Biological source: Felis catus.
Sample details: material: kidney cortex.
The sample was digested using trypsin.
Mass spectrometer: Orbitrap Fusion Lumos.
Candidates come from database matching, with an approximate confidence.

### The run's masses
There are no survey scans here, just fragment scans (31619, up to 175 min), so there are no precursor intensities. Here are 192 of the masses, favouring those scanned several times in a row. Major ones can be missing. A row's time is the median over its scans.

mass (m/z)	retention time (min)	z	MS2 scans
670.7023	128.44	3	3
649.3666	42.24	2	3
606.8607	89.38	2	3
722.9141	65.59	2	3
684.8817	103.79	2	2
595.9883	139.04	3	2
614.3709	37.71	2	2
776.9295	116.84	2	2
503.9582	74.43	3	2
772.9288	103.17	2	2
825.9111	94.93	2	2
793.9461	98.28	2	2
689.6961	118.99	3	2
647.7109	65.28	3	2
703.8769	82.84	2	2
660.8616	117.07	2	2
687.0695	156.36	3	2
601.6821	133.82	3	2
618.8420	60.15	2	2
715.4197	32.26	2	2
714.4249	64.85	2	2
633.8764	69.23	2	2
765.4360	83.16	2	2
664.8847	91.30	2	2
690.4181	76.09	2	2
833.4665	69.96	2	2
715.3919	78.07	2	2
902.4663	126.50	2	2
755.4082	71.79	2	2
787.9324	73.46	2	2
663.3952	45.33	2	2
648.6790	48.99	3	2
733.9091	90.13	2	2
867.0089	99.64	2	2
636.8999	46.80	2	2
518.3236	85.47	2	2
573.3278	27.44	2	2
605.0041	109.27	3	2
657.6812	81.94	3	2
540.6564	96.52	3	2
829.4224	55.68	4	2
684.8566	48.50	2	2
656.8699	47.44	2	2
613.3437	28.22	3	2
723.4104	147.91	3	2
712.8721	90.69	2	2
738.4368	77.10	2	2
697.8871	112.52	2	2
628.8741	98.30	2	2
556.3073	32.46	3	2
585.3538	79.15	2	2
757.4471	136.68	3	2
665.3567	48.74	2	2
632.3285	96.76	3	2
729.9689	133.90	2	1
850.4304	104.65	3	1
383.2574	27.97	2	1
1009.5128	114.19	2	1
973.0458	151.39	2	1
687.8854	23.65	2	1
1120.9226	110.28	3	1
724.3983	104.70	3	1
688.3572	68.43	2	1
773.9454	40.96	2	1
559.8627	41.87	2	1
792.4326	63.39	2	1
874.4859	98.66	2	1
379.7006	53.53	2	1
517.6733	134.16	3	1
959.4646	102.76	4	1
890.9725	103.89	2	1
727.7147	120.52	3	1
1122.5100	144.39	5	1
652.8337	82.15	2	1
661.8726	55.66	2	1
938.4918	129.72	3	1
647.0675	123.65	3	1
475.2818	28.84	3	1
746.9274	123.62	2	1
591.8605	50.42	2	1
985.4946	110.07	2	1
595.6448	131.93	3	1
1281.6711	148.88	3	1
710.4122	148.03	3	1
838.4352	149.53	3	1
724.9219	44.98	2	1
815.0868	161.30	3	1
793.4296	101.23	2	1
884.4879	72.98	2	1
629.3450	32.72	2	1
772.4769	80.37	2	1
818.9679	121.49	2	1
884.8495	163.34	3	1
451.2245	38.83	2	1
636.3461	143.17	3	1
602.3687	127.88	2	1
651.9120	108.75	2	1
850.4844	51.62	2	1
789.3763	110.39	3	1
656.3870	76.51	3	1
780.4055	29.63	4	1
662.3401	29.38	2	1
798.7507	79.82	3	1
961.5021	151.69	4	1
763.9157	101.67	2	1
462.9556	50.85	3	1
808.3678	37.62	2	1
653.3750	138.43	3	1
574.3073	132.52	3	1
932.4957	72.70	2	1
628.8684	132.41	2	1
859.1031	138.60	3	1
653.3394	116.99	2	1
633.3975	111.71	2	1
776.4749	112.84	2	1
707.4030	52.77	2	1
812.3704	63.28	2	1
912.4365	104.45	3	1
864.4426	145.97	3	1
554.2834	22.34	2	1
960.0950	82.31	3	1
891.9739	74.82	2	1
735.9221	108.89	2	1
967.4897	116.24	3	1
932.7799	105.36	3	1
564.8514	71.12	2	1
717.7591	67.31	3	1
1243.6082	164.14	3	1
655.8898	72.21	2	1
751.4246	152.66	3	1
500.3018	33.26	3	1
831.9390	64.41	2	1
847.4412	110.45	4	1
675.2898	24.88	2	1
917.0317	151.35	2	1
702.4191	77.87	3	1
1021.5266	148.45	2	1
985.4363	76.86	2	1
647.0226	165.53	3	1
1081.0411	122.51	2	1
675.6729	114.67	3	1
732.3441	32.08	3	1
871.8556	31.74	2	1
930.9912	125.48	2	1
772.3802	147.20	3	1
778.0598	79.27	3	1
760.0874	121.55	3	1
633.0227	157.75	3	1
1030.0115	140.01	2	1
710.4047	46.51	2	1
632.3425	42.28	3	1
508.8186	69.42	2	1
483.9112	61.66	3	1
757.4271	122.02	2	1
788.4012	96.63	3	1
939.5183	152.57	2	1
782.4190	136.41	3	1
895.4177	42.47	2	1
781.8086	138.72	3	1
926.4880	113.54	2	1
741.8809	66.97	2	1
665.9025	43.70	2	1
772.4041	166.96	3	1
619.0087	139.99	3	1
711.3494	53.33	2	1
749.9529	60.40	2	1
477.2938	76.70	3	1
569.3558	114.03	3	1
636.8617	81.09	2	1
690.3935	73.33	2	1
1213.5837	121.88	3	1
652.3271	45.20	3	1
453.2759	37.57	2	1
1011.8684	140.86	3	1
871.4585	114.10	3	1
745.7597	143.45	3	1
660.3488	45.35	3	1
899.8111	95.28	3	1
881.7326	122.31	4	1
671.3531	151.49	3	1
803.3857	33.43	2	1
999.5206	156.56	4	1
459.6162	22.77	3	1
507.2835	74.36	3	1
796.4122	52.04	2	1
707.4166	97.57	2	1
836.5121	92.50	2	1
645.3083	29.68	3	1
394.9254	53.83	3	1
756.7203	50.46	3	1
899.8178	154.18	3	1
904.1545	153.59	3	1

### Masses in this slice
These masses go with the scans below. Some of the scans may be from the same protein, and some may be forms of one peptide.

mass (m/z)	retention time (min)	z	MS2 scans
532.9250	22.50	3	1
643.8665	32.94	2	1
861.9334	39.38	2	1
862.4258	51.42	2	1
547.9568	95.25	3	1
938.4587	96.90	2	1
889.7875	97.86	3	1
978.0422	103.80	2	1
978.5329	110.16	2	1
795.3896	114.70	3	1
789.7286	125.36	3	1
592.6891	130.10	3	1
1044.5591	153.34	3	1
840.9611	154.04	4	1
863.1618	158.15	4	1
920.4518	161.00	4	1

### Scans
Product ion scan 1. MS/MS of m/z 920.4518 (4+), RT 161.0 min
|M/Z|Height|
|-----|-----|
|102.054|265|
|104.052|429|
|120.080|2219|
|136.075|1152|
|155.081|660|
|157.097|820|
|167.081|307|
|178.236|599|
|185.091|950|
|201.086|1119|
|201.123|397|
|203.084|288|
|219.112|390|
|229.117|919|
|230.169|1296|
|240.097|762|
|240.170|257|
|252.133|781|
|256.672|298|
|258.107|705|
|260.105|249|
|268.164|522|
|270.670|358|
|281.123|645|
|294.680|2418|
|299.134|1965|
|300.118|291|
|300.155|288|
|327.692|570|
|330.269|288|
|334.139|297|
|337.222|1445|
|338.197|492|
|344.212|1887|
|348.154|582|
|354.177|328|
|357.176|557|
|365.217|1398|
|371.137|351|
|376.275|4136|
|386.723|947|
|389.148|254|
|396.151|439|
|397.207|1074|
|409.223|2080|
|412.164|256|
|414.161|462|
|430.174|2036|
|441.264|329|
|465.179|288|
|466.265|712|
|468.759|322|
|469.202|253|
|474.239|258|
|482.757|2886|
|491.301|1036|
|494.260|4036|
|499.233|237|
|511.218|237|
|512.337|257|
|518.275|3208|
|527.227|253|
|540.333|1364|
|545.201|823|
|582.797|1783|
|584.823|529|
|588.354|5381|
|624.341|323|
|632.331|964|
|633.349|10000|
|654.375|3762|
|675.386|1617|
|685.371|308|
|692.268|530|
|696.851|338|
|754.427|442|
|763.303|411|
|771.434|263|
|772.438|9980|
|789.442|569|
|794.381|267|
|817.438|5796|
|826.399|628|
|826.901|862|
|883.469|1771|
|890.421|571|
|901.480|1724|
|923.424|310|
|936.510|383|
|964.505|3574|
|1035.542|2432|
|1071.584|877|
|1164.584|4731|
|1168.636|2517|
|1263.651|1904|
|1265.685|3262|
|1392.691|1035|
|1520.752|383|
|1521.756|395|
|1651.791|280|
Candidate: [TMT6plex]-NPVNYFAEVEQMAFDPSNMPPGIEPSPDK[TMT6plex] - high
Labelled peaks: 633.349 (y10++) | 772.438 (y5) | 817.438 (b5) | 588.354 (y3) | 1164.584 (b8) | 376.275 (y1) | 494.260 (internal PPGIE) | 654.375 (b4) | 964.505 (b6) | 1265.685 (y10) | 1168.636 (y9) | 1035.542 (b7) | 294.680 (y3++) | 120.080 (immonium F) | 430.174 (internal PSNM) | 299.134 (internal PSN) | 1263.651 (b9) | 344.212 (b1) | 883.469 (y6-H2O) | 901.480 (y6) | 675.386 (y4) | 365.217 (internal PPGI) | 540.333 (b3) | 230.169 (intact tag) | 136.075 (immonium Y) | 201.086 (internal AE) | 397.207 (internal PGIE) | 491.301 (y2) | 1392.691 (b10) | 185.091 (internal PS) | 386.723 (y5++) | 229.117 (internal EV) | 1071.584 (y8) | 157.097 (internal PS-CO) | 252.133 (internal PPG) | 240.097 (internal EQ-H2O) | 258.107 (internal EQ) | 155.081 (internal PG) | 281.123 (internal PSN-H2O) | 348.154 (internal FAE) | 789.442 (a5) | 357.176 (internal VEQ) | 584.823 (y9++) | 268.164 (internal PGI) | 338.197 (y4++) | 414.161 (internal DPSN) | 754.427 (y5-H2O) | 104.052 (immonium M) | 201.123 (internal EV-CO) | 1521.756 (b11 isotope) | 219.112 (internal FA) | 936.510 (a6) | 1520.752 (b11) | 371.137 (internal EQM-H2O) | 441.264 (b2) | 624.341 (y10-H2O++) | 167.081 (internal PS-H2O) | 334.139 (internal AFD) | 300.118 (internal DPS) | 203.084 (internal MA) | 300.155 (internal AEV) | 465.179 (internal MAFD) | 1651.791 (b12) | 102.054 (immonium E) | 512.337 (a3) | 389.148 (internal EQM) | 527.227 (internal PSNMP) | 260.105 (internal QM) | 511.218 (internal YFAE)

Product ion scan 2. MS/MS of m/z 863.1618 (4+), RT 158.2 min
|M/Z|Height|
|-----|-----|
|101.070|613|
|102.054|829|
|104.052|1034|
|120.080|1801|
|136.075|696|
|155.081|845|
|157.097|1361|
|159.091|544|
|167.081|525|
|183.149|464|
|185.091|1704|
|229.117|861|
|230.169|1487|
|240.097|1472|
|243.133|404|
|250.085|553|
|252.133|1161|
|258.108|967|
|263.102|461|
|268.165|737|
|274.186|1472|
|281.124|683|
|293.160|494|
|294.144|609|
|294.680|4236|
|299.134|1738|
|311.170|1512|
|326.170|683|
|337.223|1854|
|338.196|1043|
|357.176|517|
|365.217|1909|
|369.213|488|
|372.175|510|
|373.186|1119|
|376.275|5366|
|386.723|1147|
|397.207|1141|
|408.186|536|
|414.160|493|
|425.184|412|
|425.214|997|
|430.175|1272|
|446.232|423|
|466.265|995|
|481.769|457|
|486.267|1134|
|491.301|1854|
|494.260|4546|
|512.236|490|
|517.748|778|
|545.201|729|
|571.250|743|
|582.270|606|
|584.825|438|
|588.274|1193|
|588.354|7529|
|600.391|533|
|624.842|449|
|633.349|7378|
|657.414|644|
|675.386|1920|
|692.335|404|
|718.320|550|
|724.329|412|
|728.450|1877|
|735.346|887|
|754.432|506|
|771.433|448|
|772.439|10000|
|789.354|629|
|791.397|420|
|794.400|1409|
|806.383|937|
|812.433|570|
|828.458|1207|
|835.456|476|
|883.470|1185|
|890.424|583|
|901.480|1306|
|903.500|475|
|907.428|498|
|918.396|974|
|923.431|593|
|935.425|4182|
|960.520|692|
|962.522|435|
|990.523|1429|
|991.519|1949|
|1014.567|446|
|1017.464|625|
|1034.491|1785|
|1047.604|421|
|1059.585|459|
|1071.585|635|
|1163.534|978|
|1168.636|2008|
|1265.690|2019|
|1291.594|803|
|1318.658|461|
Compared with scan 1, the neutral mass is about 229.16 Da lighter. Shared peaks include scan 1's y5, y5++, y6, y8, y9, y9++, y10 and y10++. Shifted by that mass: that scan's b3 to 311.170, b4 to 425.214, b5 to 588.274, b6 to 735.346, b7 to 806.383.
Candidate: NPVNYFAEVEQMAFDPSNMPPGIEPSPDK[TMT6plex] - high
Labelled peaks: 772.439 (y5) | 588.354 (y3) | 633.349 (y10++) | 376.275 (y1) | 494.260 (internal PPGIE) | 294.680 (y3++) | 935.425 (b8) | 1265.690 (y10) | 1168.636 (y9) | 675.386 (y4) | 365.217 (internal PPGI) | 491.301 (y2) | 120.080 (immonium F) | 1034.491 (b9) | 299.134 (internal PSN) | 185.091 (internal PS) | 311.170 (b3) | 230.169 (intact tag) | 240.097 (internal EQ-H2O) | 157.097 (internal PS-CO) | 901.480 (y6) | 430.175 (internal PSNM) | 588.274 (b5) | 883.470 (y6-H2O) | 252.133 (internal PPG) | 386.723 (y5++) | 397.207 (internal PGIE) | 338.196 (y4++) | 104.052 (immonium M) | 425.214 (b4) | 1163.534 (b10) | 918.396 (b8-NH3) | 258.108 (internal EQ) | 806.383 (b7) | 735.346 (b6) | 229.117 (internal EV) | 155.081 (internal PG) | 102.054 (immonium E) | 1291.594 (b11) | 571.250 (b5-NH3) | 268.165 (internal PGI) | 136.075 (immonium Y) | 281.124 (internal PSN-H2O) | 1071.585 (y8) | 789.354 (b7-NH3) | 1017.464 (b9-NH3) | 101.070 (immonium Q) | 294.144 (b3-NH3) | 718.320 (b6-NH3) | 408.186 (b4-NH3) | 167.081 (internal PS-H2O) | 357.176 (internal VEQ) | 754.432 (y5-H2O) | 907.428 (a8) | 293.160 (b3-H2O) | 414.160 (internal DPSN) | 263.102 (internal FD) | 624.842 (y10-NH3++) | 1014.567 (y7) | 584.825 (y9++) | 425.184 (internal NYF) | 243.133 (internal IE) | 692.335 (internal PVNYFA)

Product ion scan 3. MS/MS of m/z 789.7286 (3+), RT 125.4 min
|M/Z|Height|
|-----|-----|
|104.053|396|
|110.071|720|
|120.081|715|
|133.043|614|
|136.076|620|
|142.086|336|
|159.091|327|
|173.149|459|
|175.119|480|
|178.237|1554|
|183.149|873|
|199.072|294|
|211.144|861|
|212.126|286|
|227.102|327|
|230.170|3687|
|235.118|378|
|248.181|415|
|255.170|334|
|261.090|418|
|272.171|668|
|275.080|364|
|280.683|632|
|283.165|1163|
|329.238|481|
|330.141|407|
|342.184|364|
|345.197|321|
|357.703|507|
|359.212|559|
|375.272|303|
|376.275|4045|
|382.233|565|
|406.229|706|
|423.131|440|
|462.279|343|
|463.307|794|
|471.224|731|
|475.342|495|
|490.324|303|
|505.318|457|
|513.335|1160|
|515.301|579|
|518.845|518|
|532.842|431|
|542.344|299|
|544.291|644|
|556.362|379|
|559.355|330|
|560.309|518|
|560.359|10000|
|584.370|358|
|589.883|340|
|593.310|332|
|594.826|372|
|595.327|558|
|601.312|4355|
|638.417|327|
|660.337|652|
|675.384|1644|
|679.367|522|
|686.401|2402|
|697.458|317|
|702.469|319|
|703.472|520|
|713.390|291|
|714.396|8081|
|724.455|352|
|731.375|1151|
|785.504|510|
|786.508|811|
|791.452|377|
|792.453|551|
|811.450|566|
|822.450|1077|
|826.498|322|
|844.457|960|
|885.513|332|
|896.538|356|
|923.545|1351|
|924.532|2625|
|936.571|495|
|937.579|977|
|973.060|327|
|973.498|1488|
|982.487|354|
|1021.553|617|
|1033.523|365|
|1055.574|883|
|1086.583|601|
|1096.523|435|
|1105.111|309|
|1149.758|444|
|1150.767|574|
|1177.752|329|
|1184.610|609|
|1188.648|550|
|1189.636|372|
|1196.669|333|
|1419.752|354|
Candidate: [TMT6plex]-EANGLPIMESNC[Carbamidomethyl]FDPSK[TMT6plex] - high
Labelled peaks: 560.359 (y3) | 714.396 (b5) | 601.312 (b4) | 376.275 (y1) | 230.170 (intact tag) | 924.532 (b7) | 686.401 (a5) | 675.384 (y4) | 822.450 (y5) | 1055.574 (b8) | 183.149 (internal LP-CO) | 211.144 (internal LP) | 463.307 (y2) | 471.224 (internal PIME) | 120.081 (immonium F) | 272.171 (y3-NH3++) | 544.291 (b3) | 280.683 (y3++) | 133.043 (immonium C(cam)) | 1184.610 (b9) | 811.450 (b6) | 359.212 (b1) | 423.131 (internal C[Carbamidomethyl]FD) | 1096.523 (y7) | 261.090 (internal ME) | 104.053 (immonium M) | 342.184 (internal PIM) | 275.080 (internal NC[Carbamidomethyl]) | 896.538 (a7) | 982.487 (y6) | 542.344 (y3-H2O)

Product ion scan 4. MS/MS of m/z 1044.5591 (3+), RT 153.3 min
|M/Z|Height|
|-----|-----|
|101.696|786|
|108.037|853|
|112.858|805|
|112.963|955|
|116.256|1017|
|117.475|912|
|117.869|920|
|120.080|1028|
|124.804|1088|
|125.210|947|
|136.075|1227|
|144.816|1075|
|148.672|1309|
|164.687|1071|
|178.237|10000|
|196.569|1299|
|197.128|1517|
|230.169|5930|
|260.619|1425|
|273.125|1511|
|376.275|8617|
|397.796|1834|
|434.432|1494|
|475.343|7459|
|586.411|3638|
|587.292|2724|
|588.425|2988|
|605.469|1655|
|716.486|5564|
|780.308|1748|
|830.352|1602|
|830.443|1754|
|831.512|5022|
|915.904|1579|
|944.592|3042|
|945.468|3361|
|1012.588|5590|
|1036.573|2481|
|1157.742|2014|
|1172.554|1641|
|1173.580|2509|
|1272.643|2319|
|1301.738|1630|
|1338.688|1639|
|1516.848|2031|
Candidate: LEDK[TMT6plex]DDLDVTELTNEDLLDQLVK[TMT6plex] - high
Labelled peaks: 376.275 (y1) | 475.343 (y2) | 230.169 (intact tag) | 716.486 (y4) | 831.512 (y5) | 945.468 (b6) | 944.592 (y6) | 588.425 (y3) | 587.292 (b8++) | 1173.580 (b8) | 1272.643 (b9) | 1516.848 (y11) | 830.443 (b5) | 1301.738 (y9)

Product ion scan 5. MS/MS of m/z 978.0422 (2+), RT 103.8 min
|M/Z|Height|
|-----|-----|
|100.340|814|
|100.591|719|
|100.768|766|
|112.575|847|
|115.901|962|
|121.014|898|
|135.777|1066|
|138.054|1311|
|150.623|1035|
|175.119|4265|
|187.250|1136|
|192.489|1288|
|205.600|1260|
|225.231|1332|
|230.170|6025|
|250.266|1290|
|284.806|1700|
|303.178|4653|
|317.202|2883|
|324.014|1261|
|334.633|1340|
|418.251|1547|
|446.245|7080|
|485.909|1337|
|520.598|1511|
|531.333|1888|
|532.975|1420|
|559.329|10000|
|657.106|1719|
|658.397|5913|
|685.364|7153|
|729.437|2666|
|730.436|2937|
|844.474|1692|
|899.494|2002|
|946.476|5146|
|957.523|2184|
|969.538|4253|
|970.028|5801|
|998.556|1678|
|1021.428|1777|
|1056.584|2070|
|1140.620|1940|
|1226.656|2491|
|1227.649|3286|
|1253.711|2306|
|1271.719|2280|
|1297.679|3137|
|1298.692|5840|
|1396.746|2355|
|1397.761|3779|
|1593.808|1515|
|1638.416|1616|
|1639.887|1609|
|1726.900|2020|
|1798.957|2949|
Candidate: [TMT6plex]-SELVANNVTLPVGEQR - high
Labelled peaks: 559.329 (b3) | 685.364 (y6) | 446.245 (b2) | 230.170 (intact tag) | 658.397 (b4) | 303.178 (y2) | 175.119 (y1) | 969.538 (p-NH3++) | 1397.761 (y13 isotope) | 1227.649 (y11 isotope) | 1297.679 (y12) | 317.202 (b1) | 729.437 (b5) | 1226.656 (y11) | 1396.746 (y13) | 1253.711 (b10-NH3) | 957.523 (b7) | 1056.584 (b8) | 899.494 (y8) | 1140.620 (b9-NH3) | 531.333 (a3) | 998.556 (y9) | 418.251 (a2)

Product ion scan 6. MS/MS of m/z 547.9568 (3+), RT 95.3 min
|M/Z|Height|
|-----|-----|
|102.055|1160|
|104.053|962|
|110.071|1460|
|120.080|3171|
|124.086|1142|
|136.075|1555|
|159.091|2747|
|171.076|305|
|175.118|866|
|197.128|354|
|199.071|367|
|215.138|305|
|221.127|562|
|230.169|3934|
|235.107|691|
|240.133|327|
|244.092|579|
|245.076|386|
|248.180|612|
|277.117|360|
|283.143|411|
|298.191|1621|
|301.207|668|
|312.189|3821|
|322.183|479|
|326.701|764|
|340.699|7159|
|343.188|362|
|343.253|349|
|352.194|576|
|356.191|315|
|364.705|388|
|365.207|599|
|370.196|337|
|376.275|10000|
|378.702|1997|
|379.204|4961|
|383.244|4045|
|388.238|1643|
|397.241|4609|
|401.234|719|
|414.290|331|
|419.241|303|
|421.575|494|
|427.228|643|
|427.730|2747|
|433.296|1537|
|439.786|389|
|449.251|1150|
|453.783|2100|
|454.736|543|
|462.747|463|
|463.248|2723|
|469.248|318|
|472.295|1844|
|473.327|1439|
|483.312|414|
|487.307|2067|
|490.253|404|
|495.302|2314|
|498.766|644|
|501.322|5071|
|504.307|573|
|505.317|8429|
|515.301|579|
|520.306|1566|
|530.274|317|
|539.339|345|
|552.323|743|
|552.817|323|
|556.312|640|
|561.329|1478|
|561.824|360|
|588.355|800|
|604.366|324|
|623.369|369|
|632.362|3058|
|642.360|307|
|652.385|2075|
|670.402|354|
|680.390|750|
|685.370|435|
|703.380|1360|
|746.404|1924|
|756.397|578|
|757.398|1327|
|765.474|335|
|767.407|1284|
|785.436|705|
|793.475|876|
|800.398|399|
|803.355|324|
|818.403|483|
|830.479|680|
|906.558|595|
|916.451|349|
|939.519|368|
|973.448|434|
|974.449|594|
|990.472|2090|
Candidate: [TMT6plex]-ASLMNEDFEK[TMT6plex] - high
Labelled peaks: 376.275 (y1) | 505.317 (y2) | 501.322 (b3) | 230.169 (intact tag) | 120.080 (immonium F) | 632.362 (b4) | 990.472 (b7) | 652.385 (y3) | 487.307 (y2-H2O) | 746.404 (b5) | 388.238 (b2) | 473.327 (a3) | 767.407 (y4) | 102.055 (immonium E) | 104.053 (immonium M) | 301.207 (b1) | 973.448 (b7-NH3) | 483.312 (b3-H2O) | 604.366 (a4)

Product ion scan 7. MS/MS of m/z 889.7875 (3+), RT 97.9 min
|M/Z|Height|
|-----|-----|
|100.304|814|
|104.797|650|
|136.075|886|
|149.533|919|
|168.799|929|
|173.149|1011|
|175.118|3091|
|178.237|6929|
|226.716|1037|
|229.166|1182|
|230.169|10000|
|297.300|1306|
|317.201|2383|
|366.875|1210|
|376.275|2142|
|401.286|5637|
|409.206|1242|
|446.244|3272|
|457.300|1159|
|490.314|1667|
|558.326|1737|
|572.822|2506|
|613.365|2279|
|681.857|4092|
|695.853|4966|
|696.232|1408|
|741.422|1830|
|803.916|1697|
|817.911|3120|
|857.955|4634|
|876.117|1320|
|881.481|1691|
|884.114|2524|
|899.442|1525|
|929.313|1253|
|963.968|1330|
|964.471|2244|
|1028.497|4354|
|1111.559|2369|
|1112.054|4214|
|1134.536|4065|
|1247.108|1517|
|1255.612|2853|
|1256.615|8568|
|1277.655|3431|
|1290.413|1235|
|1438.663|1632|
Candidate: [TMT6plex]-SEPNK[TMT6plex]ESC[Carbamidomethyl]PFYEQPDLLR - high
Labelled peaks: 230.169 (intact tag) | 401.286 (y3) | 695.853 (b8++) | 1112.054 (y16++ isotope) | 1277.655 (y10) | 446.244 (b2) | 817.911 (b10++) | 175.118 (y1) | 884.114 (p-NH3+++) | 317.201 (b1) | 1111.559 (y16++) | 613.365 (y5) | 964.471 (b12++ isotope) | 741.422 (y6) | 899.442 (b11++) | 1247.108 (b17++) | 963.968 (b12++) | 136.075 (immonium Y)

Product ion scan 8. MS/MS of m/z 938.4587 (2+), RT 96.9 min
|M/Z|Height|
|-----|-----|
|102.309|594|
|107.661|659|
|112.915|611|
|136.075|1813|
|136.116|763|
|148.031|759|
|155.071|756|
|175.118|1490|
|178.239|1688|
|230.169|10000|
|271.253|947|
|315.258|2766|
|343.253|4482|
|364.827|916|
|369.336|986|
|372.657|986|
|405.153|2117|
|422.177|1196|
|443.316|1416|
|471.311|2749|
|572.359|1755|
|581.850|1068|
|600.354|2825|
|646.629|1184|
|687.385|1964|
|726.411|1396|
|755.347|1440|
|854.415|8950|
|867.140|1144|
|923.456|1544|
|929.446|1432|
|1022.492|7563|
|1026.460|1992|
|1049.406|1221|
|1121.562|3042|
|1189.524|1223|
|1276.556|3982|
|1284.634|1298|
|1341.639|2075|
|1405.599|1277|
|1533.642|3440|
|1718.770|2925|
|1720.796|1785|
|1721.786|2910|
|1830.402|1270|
Candidate: [TMT6plex]-IQESYGDVYGIC[Carbamidomethyl]SR - high
Labelled peaks: 230.169 (intact tag) | 854.415 (y7) | 1022.492 (b7) | 343.253 (b1) | 1276.556 (y11) | 1121.562 (b8) | 600.354 (b3) | 315.258 (a1) | 471.311 (b2) | 405.153 (y3-NH3) | 1341.639 (b10) | 1026.460 (y9) | 687.385 (b4) | 136.075 (immonium Y) | 572.359 (a3) | 175.118 (y1) | 755.347 (y6) | 929.446 (p-H2O++) | 443.316 (a2) | 1284.634 (b9) | 1405.599 (y12) | 1189.524 (y10) | 422.177 (y3)

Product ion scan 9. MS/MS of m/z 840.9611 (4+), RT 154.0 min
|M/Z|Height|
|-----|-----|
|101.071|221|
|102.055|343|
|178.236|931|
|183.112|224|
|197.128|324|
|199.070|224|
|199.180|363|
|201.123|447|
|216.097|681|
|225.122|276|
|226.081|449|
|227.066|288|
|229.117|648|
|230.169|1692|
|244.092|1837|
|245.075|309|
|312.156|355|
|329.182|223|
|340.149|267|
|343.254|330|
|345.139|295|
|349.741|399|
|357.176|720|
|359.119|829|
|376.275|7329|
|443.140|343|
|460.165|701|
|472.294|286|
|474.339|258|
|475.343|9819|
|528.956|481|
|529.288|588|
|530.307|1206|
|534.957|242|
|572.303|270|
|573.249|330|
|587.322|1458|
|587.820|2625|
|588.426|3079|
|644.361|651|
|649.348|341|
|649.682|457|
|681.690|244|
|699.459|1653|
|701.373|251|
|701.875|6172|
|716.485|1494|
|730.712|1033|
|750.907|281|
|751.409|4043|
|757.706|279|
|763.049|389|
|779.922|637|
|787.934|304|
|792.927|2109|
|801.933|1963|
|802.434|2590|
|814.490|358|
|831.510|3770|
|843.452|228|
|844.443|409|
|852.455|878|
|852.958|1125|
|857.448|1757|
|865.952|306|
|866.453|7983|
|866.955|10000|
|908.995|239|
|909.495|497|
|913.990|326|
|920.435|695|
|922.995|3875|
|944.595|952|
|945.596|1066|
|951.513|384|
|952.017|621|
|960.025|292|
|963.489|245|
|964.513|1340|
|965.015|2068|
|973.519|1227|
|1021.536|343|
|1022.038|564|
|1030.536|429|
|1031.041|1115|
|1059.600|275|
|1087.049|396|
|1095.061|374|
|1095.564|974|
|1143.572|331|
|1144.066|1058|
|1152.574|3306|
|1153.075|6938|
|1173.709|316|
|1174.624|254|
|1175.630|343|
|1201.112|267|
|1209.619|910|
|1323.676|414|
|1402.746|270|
Against scan 4, this peptide measures about 229.16 Da heavier. Recurring here: scan 4's y1, y2, y3, y4 and y5. Moved by the same mass, divided by the ion's charge: that scan's b5 to 1059.600, b6 to 1174.624, b8 to 1402.746, b8++ to 701.875.
Candidate: [TMT6plex]-LEDK[TMT6plex]DDLDVTELTNEDLLDQLVK[TMT6plex] - high
Labelled peaks: 866.955 (b11++ isotope) | 475.343 (y2) | 866.453 (b11++) | 376.275 (y1) | 1153.075 (b16++ isotope) | 701.875 (b8++) | 751.409 (b9++) | 922.995 (b12++) | 831.510 (y5) | 1152.574 (b16++) | 588.426 (y3) | 587.820 (b6++) | 802.434 (b10++ isotope) | 792.927 (b10-H2O++) | 965.015 (b13-NH3++) | 801.933 (b10++) | 244.092 (internal NE) | 857.448 (b11-H2O++) | 230.169 (intact tag) | 699.459 (y4-NH3) | 716.485 (y4) | 587.322 (b3) | 964.513 (b13-H2O++) | 973.519 (b13++) | 530.307 (b5++) | 1144.066 (b16-NH3++) | 359.119 (internal NED) | 357.176 (internal LDQ) | 460.165 (internal TNED) | 216.097 (internal TN) | 644.361 (b7++) | 229.117 (internal DL) | 1022.038 (b14-H2O++ isotope) | 226.081 (internal NE-H2O) | 201.123 (internal VT) | 1030.536 (b14++) | 1095.061 (b15++) | 814.490 (y5-NH3) | 1021.536 (b14-H2O++) | 1175.630 (b6 isotope) | 102.055 (immonium E) | 1143.572 (b16-H2O++) | 343.254 (b1) | 913.990 (b12-H2O++) | 245.075 (internal ED) | 345.139 (internal TNE) | 227.066 (internal ED-H2O) | 472.294 (b2) | 1059.600 (b5) | 1402.746 (b8) | 1174.624 (b6) | 183.112 (internal VT-H2O) | 329.182 (internal LTN) | 101.071 (immonium Q)

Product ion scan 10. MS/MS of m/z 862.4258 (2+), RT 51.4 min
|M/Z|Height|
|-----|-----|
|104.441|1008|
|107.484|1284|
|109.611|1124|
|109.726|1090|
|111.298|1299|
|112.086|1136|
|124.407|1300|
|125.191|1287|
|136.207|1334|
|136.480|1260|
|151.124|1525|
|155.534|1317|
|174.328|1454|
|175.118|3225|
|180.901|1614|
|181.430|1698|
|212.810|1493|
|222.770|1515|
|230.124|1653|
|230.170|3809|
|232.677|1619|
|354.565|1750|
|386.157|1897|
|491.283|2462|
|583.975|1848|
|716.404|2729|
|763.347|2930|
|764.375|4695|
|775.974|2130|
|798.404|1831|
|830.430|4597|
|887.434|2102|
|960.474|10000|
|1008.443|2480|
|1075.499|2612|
Candidate: [TMT6plex]-FNSAN[Deamidated]EDNVTQVR - medium
Labelled peaks: 960.474 (y8) | 764.375 (b5) | 230.170 (intact tag) | 175.118 (y1) | 716.404 (y6) | 1075.499 (y9) | 1008.443 (b7) | 491.283 (b2) | 112.086 (immonium R-NH3)

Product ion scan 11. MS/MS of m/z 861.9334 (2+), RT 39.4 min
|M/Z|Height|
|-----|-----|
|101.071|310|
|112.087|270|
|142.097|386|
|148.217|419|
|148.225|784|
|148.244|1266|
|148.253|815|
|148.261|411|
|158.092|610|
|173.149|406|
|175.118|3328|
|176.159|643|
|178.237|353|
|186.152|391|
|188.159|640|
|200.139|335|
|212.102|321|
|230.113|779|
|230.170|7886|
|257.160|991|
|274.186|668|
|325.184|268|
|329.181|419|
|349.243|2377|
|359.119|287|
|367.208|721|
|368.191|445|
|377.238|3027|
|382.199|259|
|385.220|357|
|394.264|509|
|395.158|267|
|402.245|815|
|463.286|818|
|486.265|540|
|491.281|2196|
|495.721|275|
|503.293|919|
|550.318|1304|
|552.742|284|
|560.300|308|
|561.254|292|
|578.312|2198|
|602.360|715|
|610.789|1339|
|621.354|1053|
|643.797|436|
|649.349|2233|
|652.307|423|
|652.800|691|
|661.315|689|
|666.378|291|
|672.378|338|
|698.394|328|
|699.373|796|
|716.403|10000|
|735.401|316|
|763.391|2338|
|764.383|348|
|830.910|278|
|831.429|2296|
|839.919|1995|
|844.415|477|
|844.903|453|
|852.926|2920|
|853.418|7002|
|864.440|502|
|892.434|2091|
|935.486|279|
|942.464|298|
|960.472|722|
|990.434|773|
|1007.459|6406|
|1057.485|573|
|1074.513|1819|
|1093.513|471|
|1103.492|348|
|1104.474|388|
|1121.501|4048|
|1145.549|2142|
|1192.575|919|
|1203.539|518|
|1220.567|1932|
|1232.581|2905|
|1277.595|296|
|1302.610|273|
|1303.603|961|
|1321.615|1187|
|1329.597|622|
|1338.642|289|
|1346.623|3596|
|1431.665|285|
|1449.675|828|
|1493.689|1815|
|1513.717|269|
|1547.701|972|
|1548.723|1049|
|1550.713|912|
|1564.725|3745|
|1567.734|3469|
Candidate: [TMT6plex]-FNSANEDNVTQVR - high
Labelled peaks: 716.403 (y6) | 230.170 (intact tag) | 853.418 (p-NH3++) | 1007.459 (b7) | 1121.501 (b8) | 1346.623 (y12) | 175.118 (y1) | 377.238 (b1) | 852.926 (p-H2O++) | 1232.581 (y11) | 349.243 (a1) | 763.391 (b5) | 831.429 (y7) | 649.349 (b4) | 578.312 (b3) | 491.281 (b2) | 1145.549 (y10) | 892.434 (b6) | 1220.567 (b9) | 1074.513 (y9) | 550.318 (a3) | 1321.615 (b10) | 621.354 (a4) | 257.160 (y2-NH3) | 1303.603 (b10-H2O) | 1192.575 (a9) | 503.293 (y4) | 1449.675 (b11) | 463.286 (a2) | 402.245 (y3) | 699.373 (y6-NH3) | 230.113 (internal TQ) | 990.434 (b7-NH3) | 960.472 (y8) | 602.360 (y5) | 274.186 (y2) | 1329.597 (y12-NH3) | 158.092 (y1-NH3) | 1057.485 (y9-NH3) | 486.265 (y4-NH3) | 1203.539 (b9-NH3) | 864.440 (a6) | 1093.513 (a8) | 329.181 (internal VTQ) | 1104.474 (b8-NH3) | 385.220 (y3-NH3) | 1103.492 (b8-H2O) | 698.394 (y6-H2O) | 212.102 (internal TQ-H2O) | 735.401 (a5) | 101.071 (immonium Q) | 560.300 (b3-H2O) | 942.464 (y8-H2O) | 359.119 (internal NED) | 1431.665 (b11-H2O) | 112.087 (immonium R-NH3)

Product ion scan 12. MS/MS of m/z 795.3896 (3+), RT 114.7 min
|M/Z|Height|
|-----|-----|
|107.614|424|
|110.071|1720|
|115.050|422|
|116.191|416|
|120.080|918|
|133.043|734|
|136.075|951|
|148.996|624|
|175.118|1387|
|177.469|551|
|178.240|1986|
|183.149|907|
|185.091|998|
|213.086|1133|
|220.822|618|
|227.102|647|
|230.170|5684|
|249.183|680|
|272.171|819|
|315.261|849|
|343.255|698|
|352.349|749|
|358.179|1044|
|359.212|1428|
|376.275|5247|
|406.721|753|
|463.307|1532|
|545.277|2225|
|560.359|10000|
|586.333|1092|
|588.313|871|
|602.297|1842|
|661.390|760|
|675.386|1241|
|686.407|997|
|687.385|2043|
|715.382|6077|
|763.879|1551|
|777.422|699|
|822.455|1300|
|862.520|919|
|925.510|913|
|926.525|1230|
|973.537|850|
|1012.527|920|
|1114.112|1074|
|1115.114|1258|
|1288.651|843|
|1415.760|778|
Relative to scan 3, this peptide measures about 16.98 Da heavier. Recurring here: that scan's b1, y1, y2, y3, y4 and y5.
Candidate: [TMT6plex]-EAN[Deamidated]GLPIM[Oxidation]ESNC[Carbamidomethyl]FDPSK[TMT6plex] - high
Labelled peaks: 560.359 (y3) | 715.382 (b5) | 230.170 (intact tag) | 376.275 (y1) | 545.277 (b3) | 687.385 (a5) | 602.297 (b4) | 463.307 (y2) | 359.212 (b1) | 822.455 (y5) | 675.386 (y4) | 213.086 (internal DP) | 358.179 (internal PIM[Oxidation]) | 185.091 (internal PS) | 120.080 (immonium F) | 925.510 (b7) | 272.171 (y3-NH3++) | 133.043 (immonium C(cam))

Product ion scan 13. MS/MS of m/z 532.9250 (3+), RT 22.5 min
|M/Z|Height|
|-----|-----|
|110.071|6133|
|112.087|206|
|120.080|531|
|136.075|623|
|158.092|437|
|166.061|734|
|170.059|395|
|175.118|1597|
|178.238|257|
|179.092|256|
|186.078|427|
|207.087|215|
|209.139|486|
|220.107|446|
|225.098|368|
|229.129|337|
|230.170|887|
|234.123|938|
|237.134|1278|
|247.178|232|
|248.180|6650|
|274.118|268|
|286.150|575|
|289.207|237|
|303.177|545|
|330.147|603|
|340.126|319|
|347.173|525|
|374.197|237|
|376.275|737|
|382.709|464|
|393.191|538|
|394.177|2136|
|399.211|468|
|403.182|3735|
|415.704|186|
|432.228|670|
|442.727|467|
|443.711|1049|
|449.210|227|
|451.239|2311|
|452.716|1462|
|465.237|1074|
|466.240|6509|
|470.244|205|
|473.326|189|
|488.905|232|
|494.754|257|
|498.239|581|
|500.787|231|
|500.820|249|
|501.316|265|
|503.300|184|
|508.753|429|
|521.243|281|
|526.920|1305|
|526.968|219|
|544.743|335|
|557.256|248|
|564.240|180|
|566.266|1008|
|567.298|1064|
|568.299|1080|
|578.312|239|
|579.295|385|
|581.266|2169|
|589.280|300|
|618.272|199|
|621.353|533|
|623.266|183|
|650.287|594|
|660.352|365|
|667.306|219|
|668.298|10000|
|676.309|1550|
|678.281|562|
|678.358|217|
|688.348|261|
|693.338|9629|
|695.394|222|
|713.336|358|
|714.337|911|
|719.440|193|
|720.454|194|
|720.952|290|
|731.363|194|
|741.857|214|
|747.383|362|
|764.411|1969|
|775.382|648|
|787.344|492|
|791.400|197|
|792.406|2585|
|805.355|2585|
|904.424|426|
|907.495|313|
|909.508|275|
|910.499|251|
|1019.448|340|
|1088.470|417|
Candidate: [TMT6plex]-NFSDVHSDYGAR - high
Labelled peaks: 668.298 (y6) | 693.338 (b4) | 466.240 (y4) | 110.071 (immonium H) | 403.182 (y7++) | 792.406 (b5) | 805.355 (y7) | 581.266 (y5) | 394.177 (y7-H2O++) | 764.411 (a5) | 175.118 (y1) | 676.309 (b10++) | 452.716 (y8++) | 526.920 (p-H2O+++) | 237.134 (internal VH) | 465.237 (b6++) | 443.711 (y8-H2O++) | 566.266 (b8++) | 230.170 (intact tag) | 775.382 (b5-NH3) | 136.075 (immonium Y) | 650.287 (y6-H2O) | 286.150 (y3-NH3) | 303.177 (y3) | 120.080 (immonium F) | 787.344 (y7-H2O) | 209.139 (internal VH-CO) | 158.092 (y1-NH3) | 508.753 (b7++) | 904.424 (y8) | 1088.470 (y10-H2O) | 225.098 (internal HS) | 1019.448 (y9) | 229.129 (y2-NH3) | 544.743 (y10-H2O++) | 340.126 (internal HSD) | 557.256 (b8-H2O++) | 578.312 (b3) | 449.210 (y4-NH3) | 667.306 (b10-H2O++) | 207.087 (internal HS-H2O) | 112.087 (immonium R-NH3) | 618.272 (y11-H2O++) | 564.240 (y5-NH3)

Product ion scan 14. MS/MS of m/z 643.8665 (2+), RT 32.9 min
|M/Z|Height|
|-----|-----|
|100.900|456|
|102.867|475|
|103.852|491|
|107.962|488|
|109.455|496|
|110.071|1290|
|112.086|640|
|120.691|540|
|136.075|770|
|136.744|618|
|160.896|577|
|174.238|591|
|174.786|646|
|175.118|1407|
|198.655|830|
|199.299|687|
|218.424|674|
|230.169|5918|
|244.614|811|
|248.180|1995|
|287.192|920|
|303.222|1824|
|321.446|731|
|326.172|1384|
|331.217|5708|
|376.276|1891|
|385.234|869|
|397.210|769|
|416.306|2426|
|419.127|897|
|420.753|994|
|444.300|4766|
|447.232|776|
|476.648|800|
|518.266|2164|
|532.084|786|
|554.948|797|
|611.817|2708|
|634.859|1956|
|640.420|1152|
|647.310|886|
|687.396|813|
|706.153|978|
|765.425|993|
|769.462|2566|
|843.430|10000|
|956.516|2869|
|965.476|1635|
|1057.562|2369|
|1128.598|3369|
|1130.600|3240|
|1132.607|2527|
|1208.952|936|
Candidate: [TMT6plex]-TIPVEAANSR - high
Labelled peaks: 843.430 (y8) | 230.169 (intact tag) | 331.217 (b1) | 444.300 (b2) | 956.516 (y9) | 769.462 (b5) | 416.306 (a2) | 518.266 (y5) | 634.859 (p-H2O++) | 303.222 (a1) | 175.118 (y1) | 326.172 (internal PVE) | 640.420 (b4) | 647.310 (y6) | 447.232 (y4) | 397.210 (internal PVEA) | 112.086 (immonium R-NH3)

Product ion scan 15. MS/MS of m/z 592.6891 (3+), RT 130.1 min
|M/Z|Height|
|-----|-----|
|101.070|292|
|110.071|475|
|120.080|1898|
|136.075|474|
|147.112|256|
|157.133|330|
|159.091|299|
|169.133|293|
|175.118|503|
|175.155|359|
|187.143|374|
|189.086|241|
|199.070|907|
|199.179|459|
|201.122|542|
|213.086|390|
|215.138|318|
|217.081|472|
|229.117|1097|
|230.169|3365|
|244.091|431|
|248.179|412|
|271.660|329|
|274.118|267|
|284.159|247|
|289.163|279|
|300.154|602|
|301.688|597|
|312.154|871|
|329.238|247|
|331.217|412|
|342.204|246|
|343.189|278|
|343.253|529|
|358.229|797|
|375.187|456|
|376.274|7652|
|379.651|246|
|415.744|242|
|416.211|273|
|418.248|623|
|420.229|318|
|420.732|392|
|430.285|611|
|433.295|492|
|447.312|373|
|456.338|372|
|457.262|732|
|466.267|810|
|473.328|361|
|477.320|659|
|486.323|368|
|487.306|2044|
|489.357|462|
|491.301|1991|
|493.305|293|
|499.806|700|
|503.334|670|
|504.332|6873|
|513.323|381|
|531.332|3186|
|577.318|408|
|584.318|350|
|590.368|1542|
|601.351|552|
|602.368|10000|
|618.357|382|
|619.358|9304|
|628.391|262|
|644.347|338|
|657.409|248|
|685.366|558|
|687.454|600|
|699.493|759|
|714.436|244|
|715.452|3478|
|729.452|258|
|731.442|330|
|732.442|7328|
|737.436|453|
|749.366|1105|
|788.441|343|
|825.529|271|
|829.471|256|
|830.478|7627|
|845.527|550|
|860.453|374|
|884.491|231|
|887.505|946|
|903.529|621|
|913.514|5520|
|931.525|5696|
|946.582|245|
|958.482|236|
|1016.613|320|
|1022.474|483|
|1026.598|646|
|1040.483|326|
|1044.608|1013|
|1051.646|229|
Candidate: [TMT6plex]-LLTASDLAASDLK[TMT6plex] - low
Labelled peaks: 376.274 (y1) | 830.478 (b6) | 715.452 (b5) | 230.169 (intact tag) | 687.454 (a5) | 343.253 (b1) | 489.357 (y2) | 456.338 (b2)

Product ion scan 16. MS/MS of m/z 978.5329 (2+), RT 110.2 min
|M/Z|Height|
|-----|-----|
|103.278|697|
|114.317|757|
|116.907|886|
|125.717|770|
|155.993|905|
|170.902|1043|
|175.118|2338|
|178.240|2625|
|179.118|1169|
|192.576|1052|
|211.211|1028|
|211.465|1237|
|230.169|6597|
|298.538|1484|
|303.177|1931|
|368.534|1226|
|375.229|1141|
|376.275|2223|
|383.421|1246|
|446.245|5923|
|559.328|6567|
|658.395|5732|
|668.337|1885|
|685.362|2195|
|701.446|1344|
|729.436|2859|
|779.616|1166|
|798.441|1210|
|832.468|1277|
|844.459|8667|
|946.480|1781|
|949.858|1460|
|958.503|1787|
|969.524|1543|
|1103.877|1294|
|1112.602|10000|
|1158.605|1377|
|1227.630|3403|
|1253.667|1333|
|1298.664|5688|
Against scan 5, this peptide measures about 0.98 Da heavier. Recurring here: scan 5's b2, b3, b4, b5, y1, y2 and y6. Shifted by that mass: that scan's b7 to 958.503, y11 to 1227.630, y12 to 1298.664.
Candidate: [TMT6plex]-SELVAN[Deamidated]NVTLPVGEQR - high
Labelled peaks: 1112.602 (y10) | 844.459 (b6) | 230.169 (intact tag) | 559.328 (b3) | 446.245 (b2) | 658.395 (b4) | 1298.664 (y12) | 1227.630 (y11) | 729.436 (b5) | 175.118 (y1) | 685.362 (y6) | 303.177 (y2) | 668.337 (y6-NH3) | 958.503 (b7) | 969.524 (p-H2O++) | 798.441 (y7)

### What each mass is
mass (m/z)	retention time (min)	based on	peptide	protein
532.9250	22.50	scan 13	[TMT6plex]-NFSDVHSDYGAR	CAT
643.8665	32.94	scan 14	[TMT6plex]-TIPVEAANSR	CTTN
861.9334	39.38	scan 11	[TMT6plex]-FNSANEDNVTQVR	CAT
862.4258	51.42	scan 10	[TMT6plex]-FNSAN[Deamidated]EDNVTQVR (uncertain)	CAT, if the peptide is right
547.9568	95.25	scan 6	[TMT6plex]-ASLMNEDFEK[TMT6plex]	PACSIN2
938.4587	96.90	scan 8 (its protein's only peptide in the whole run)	[TMT6plex]-IQESYGDVYGIC[Carbamidomethyl]SR	ATP2B1 (rests on one peptide)
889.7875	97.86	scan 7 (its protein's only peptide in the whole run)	[TMT6plex]-SEPNK[TMT6plex]ESC[Carbamidomethyl]PFYEQPDLLR	CST3 (rests on one peptide)
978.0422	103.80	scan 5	[TMT6plex]-SELVANNVTLPVGEQR	TMPO
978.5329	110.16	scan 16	[TMT6plex]-SELVAN[Deamidated]NVTLPVGEQR	TMPO
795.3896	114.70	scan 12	[TMT6plex]-EAN[Deamidated]GLPIM[Oxidation]ESNC[Carbamidomethyl]FDPSK[TMT6plex]	NDUFB11
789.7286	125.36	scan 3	[TMT6plex]-EANGLPIMESNC[Carbamidomethyl]FDPSK[TMT6plex]	NDUFB11
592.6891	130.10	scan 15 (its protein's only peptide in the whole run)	[TMT6plex]-LLTASDLAASDLK[TMT6plex] (only a guess)	SETBP1, if the peptide is right (rests on one peptide)
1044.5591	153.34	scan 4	LEDK[TMT6plex]DDLDVTELTNEDLLDQLVK[TMT6plex]	TMPO
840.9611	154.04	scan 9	[TMT6plex]-LEDK[TMT6plex]DDLDVTELTNEDLLDQLVK[TMT6plex]	TMPO
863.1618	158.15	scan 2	NPVNYFAEVEQMAFDPSNMPPGIEPSPDK[TMT6plex]	CAT
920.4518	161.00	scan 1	[TMT6plex]-NPVNYFAEVEQMAFDPSNMPPGIEPSPDK[TMT6plex]	CAT

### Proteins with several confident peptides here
- Scans 1, 2, 11 and 13: 3 peptides of Catalase (CAT, A0ABI7Z787). These scans cover residues 371-399, 482-494 and 531-542 of its 577 residues. Scan 10 may belong here too.
- Scans 4, 5, 9 and 16: 2 peptides of Thymopoietin (TMPO, A0ABI7Z763). These scans cover residues 18-33 and 104-126 of its 422 residues.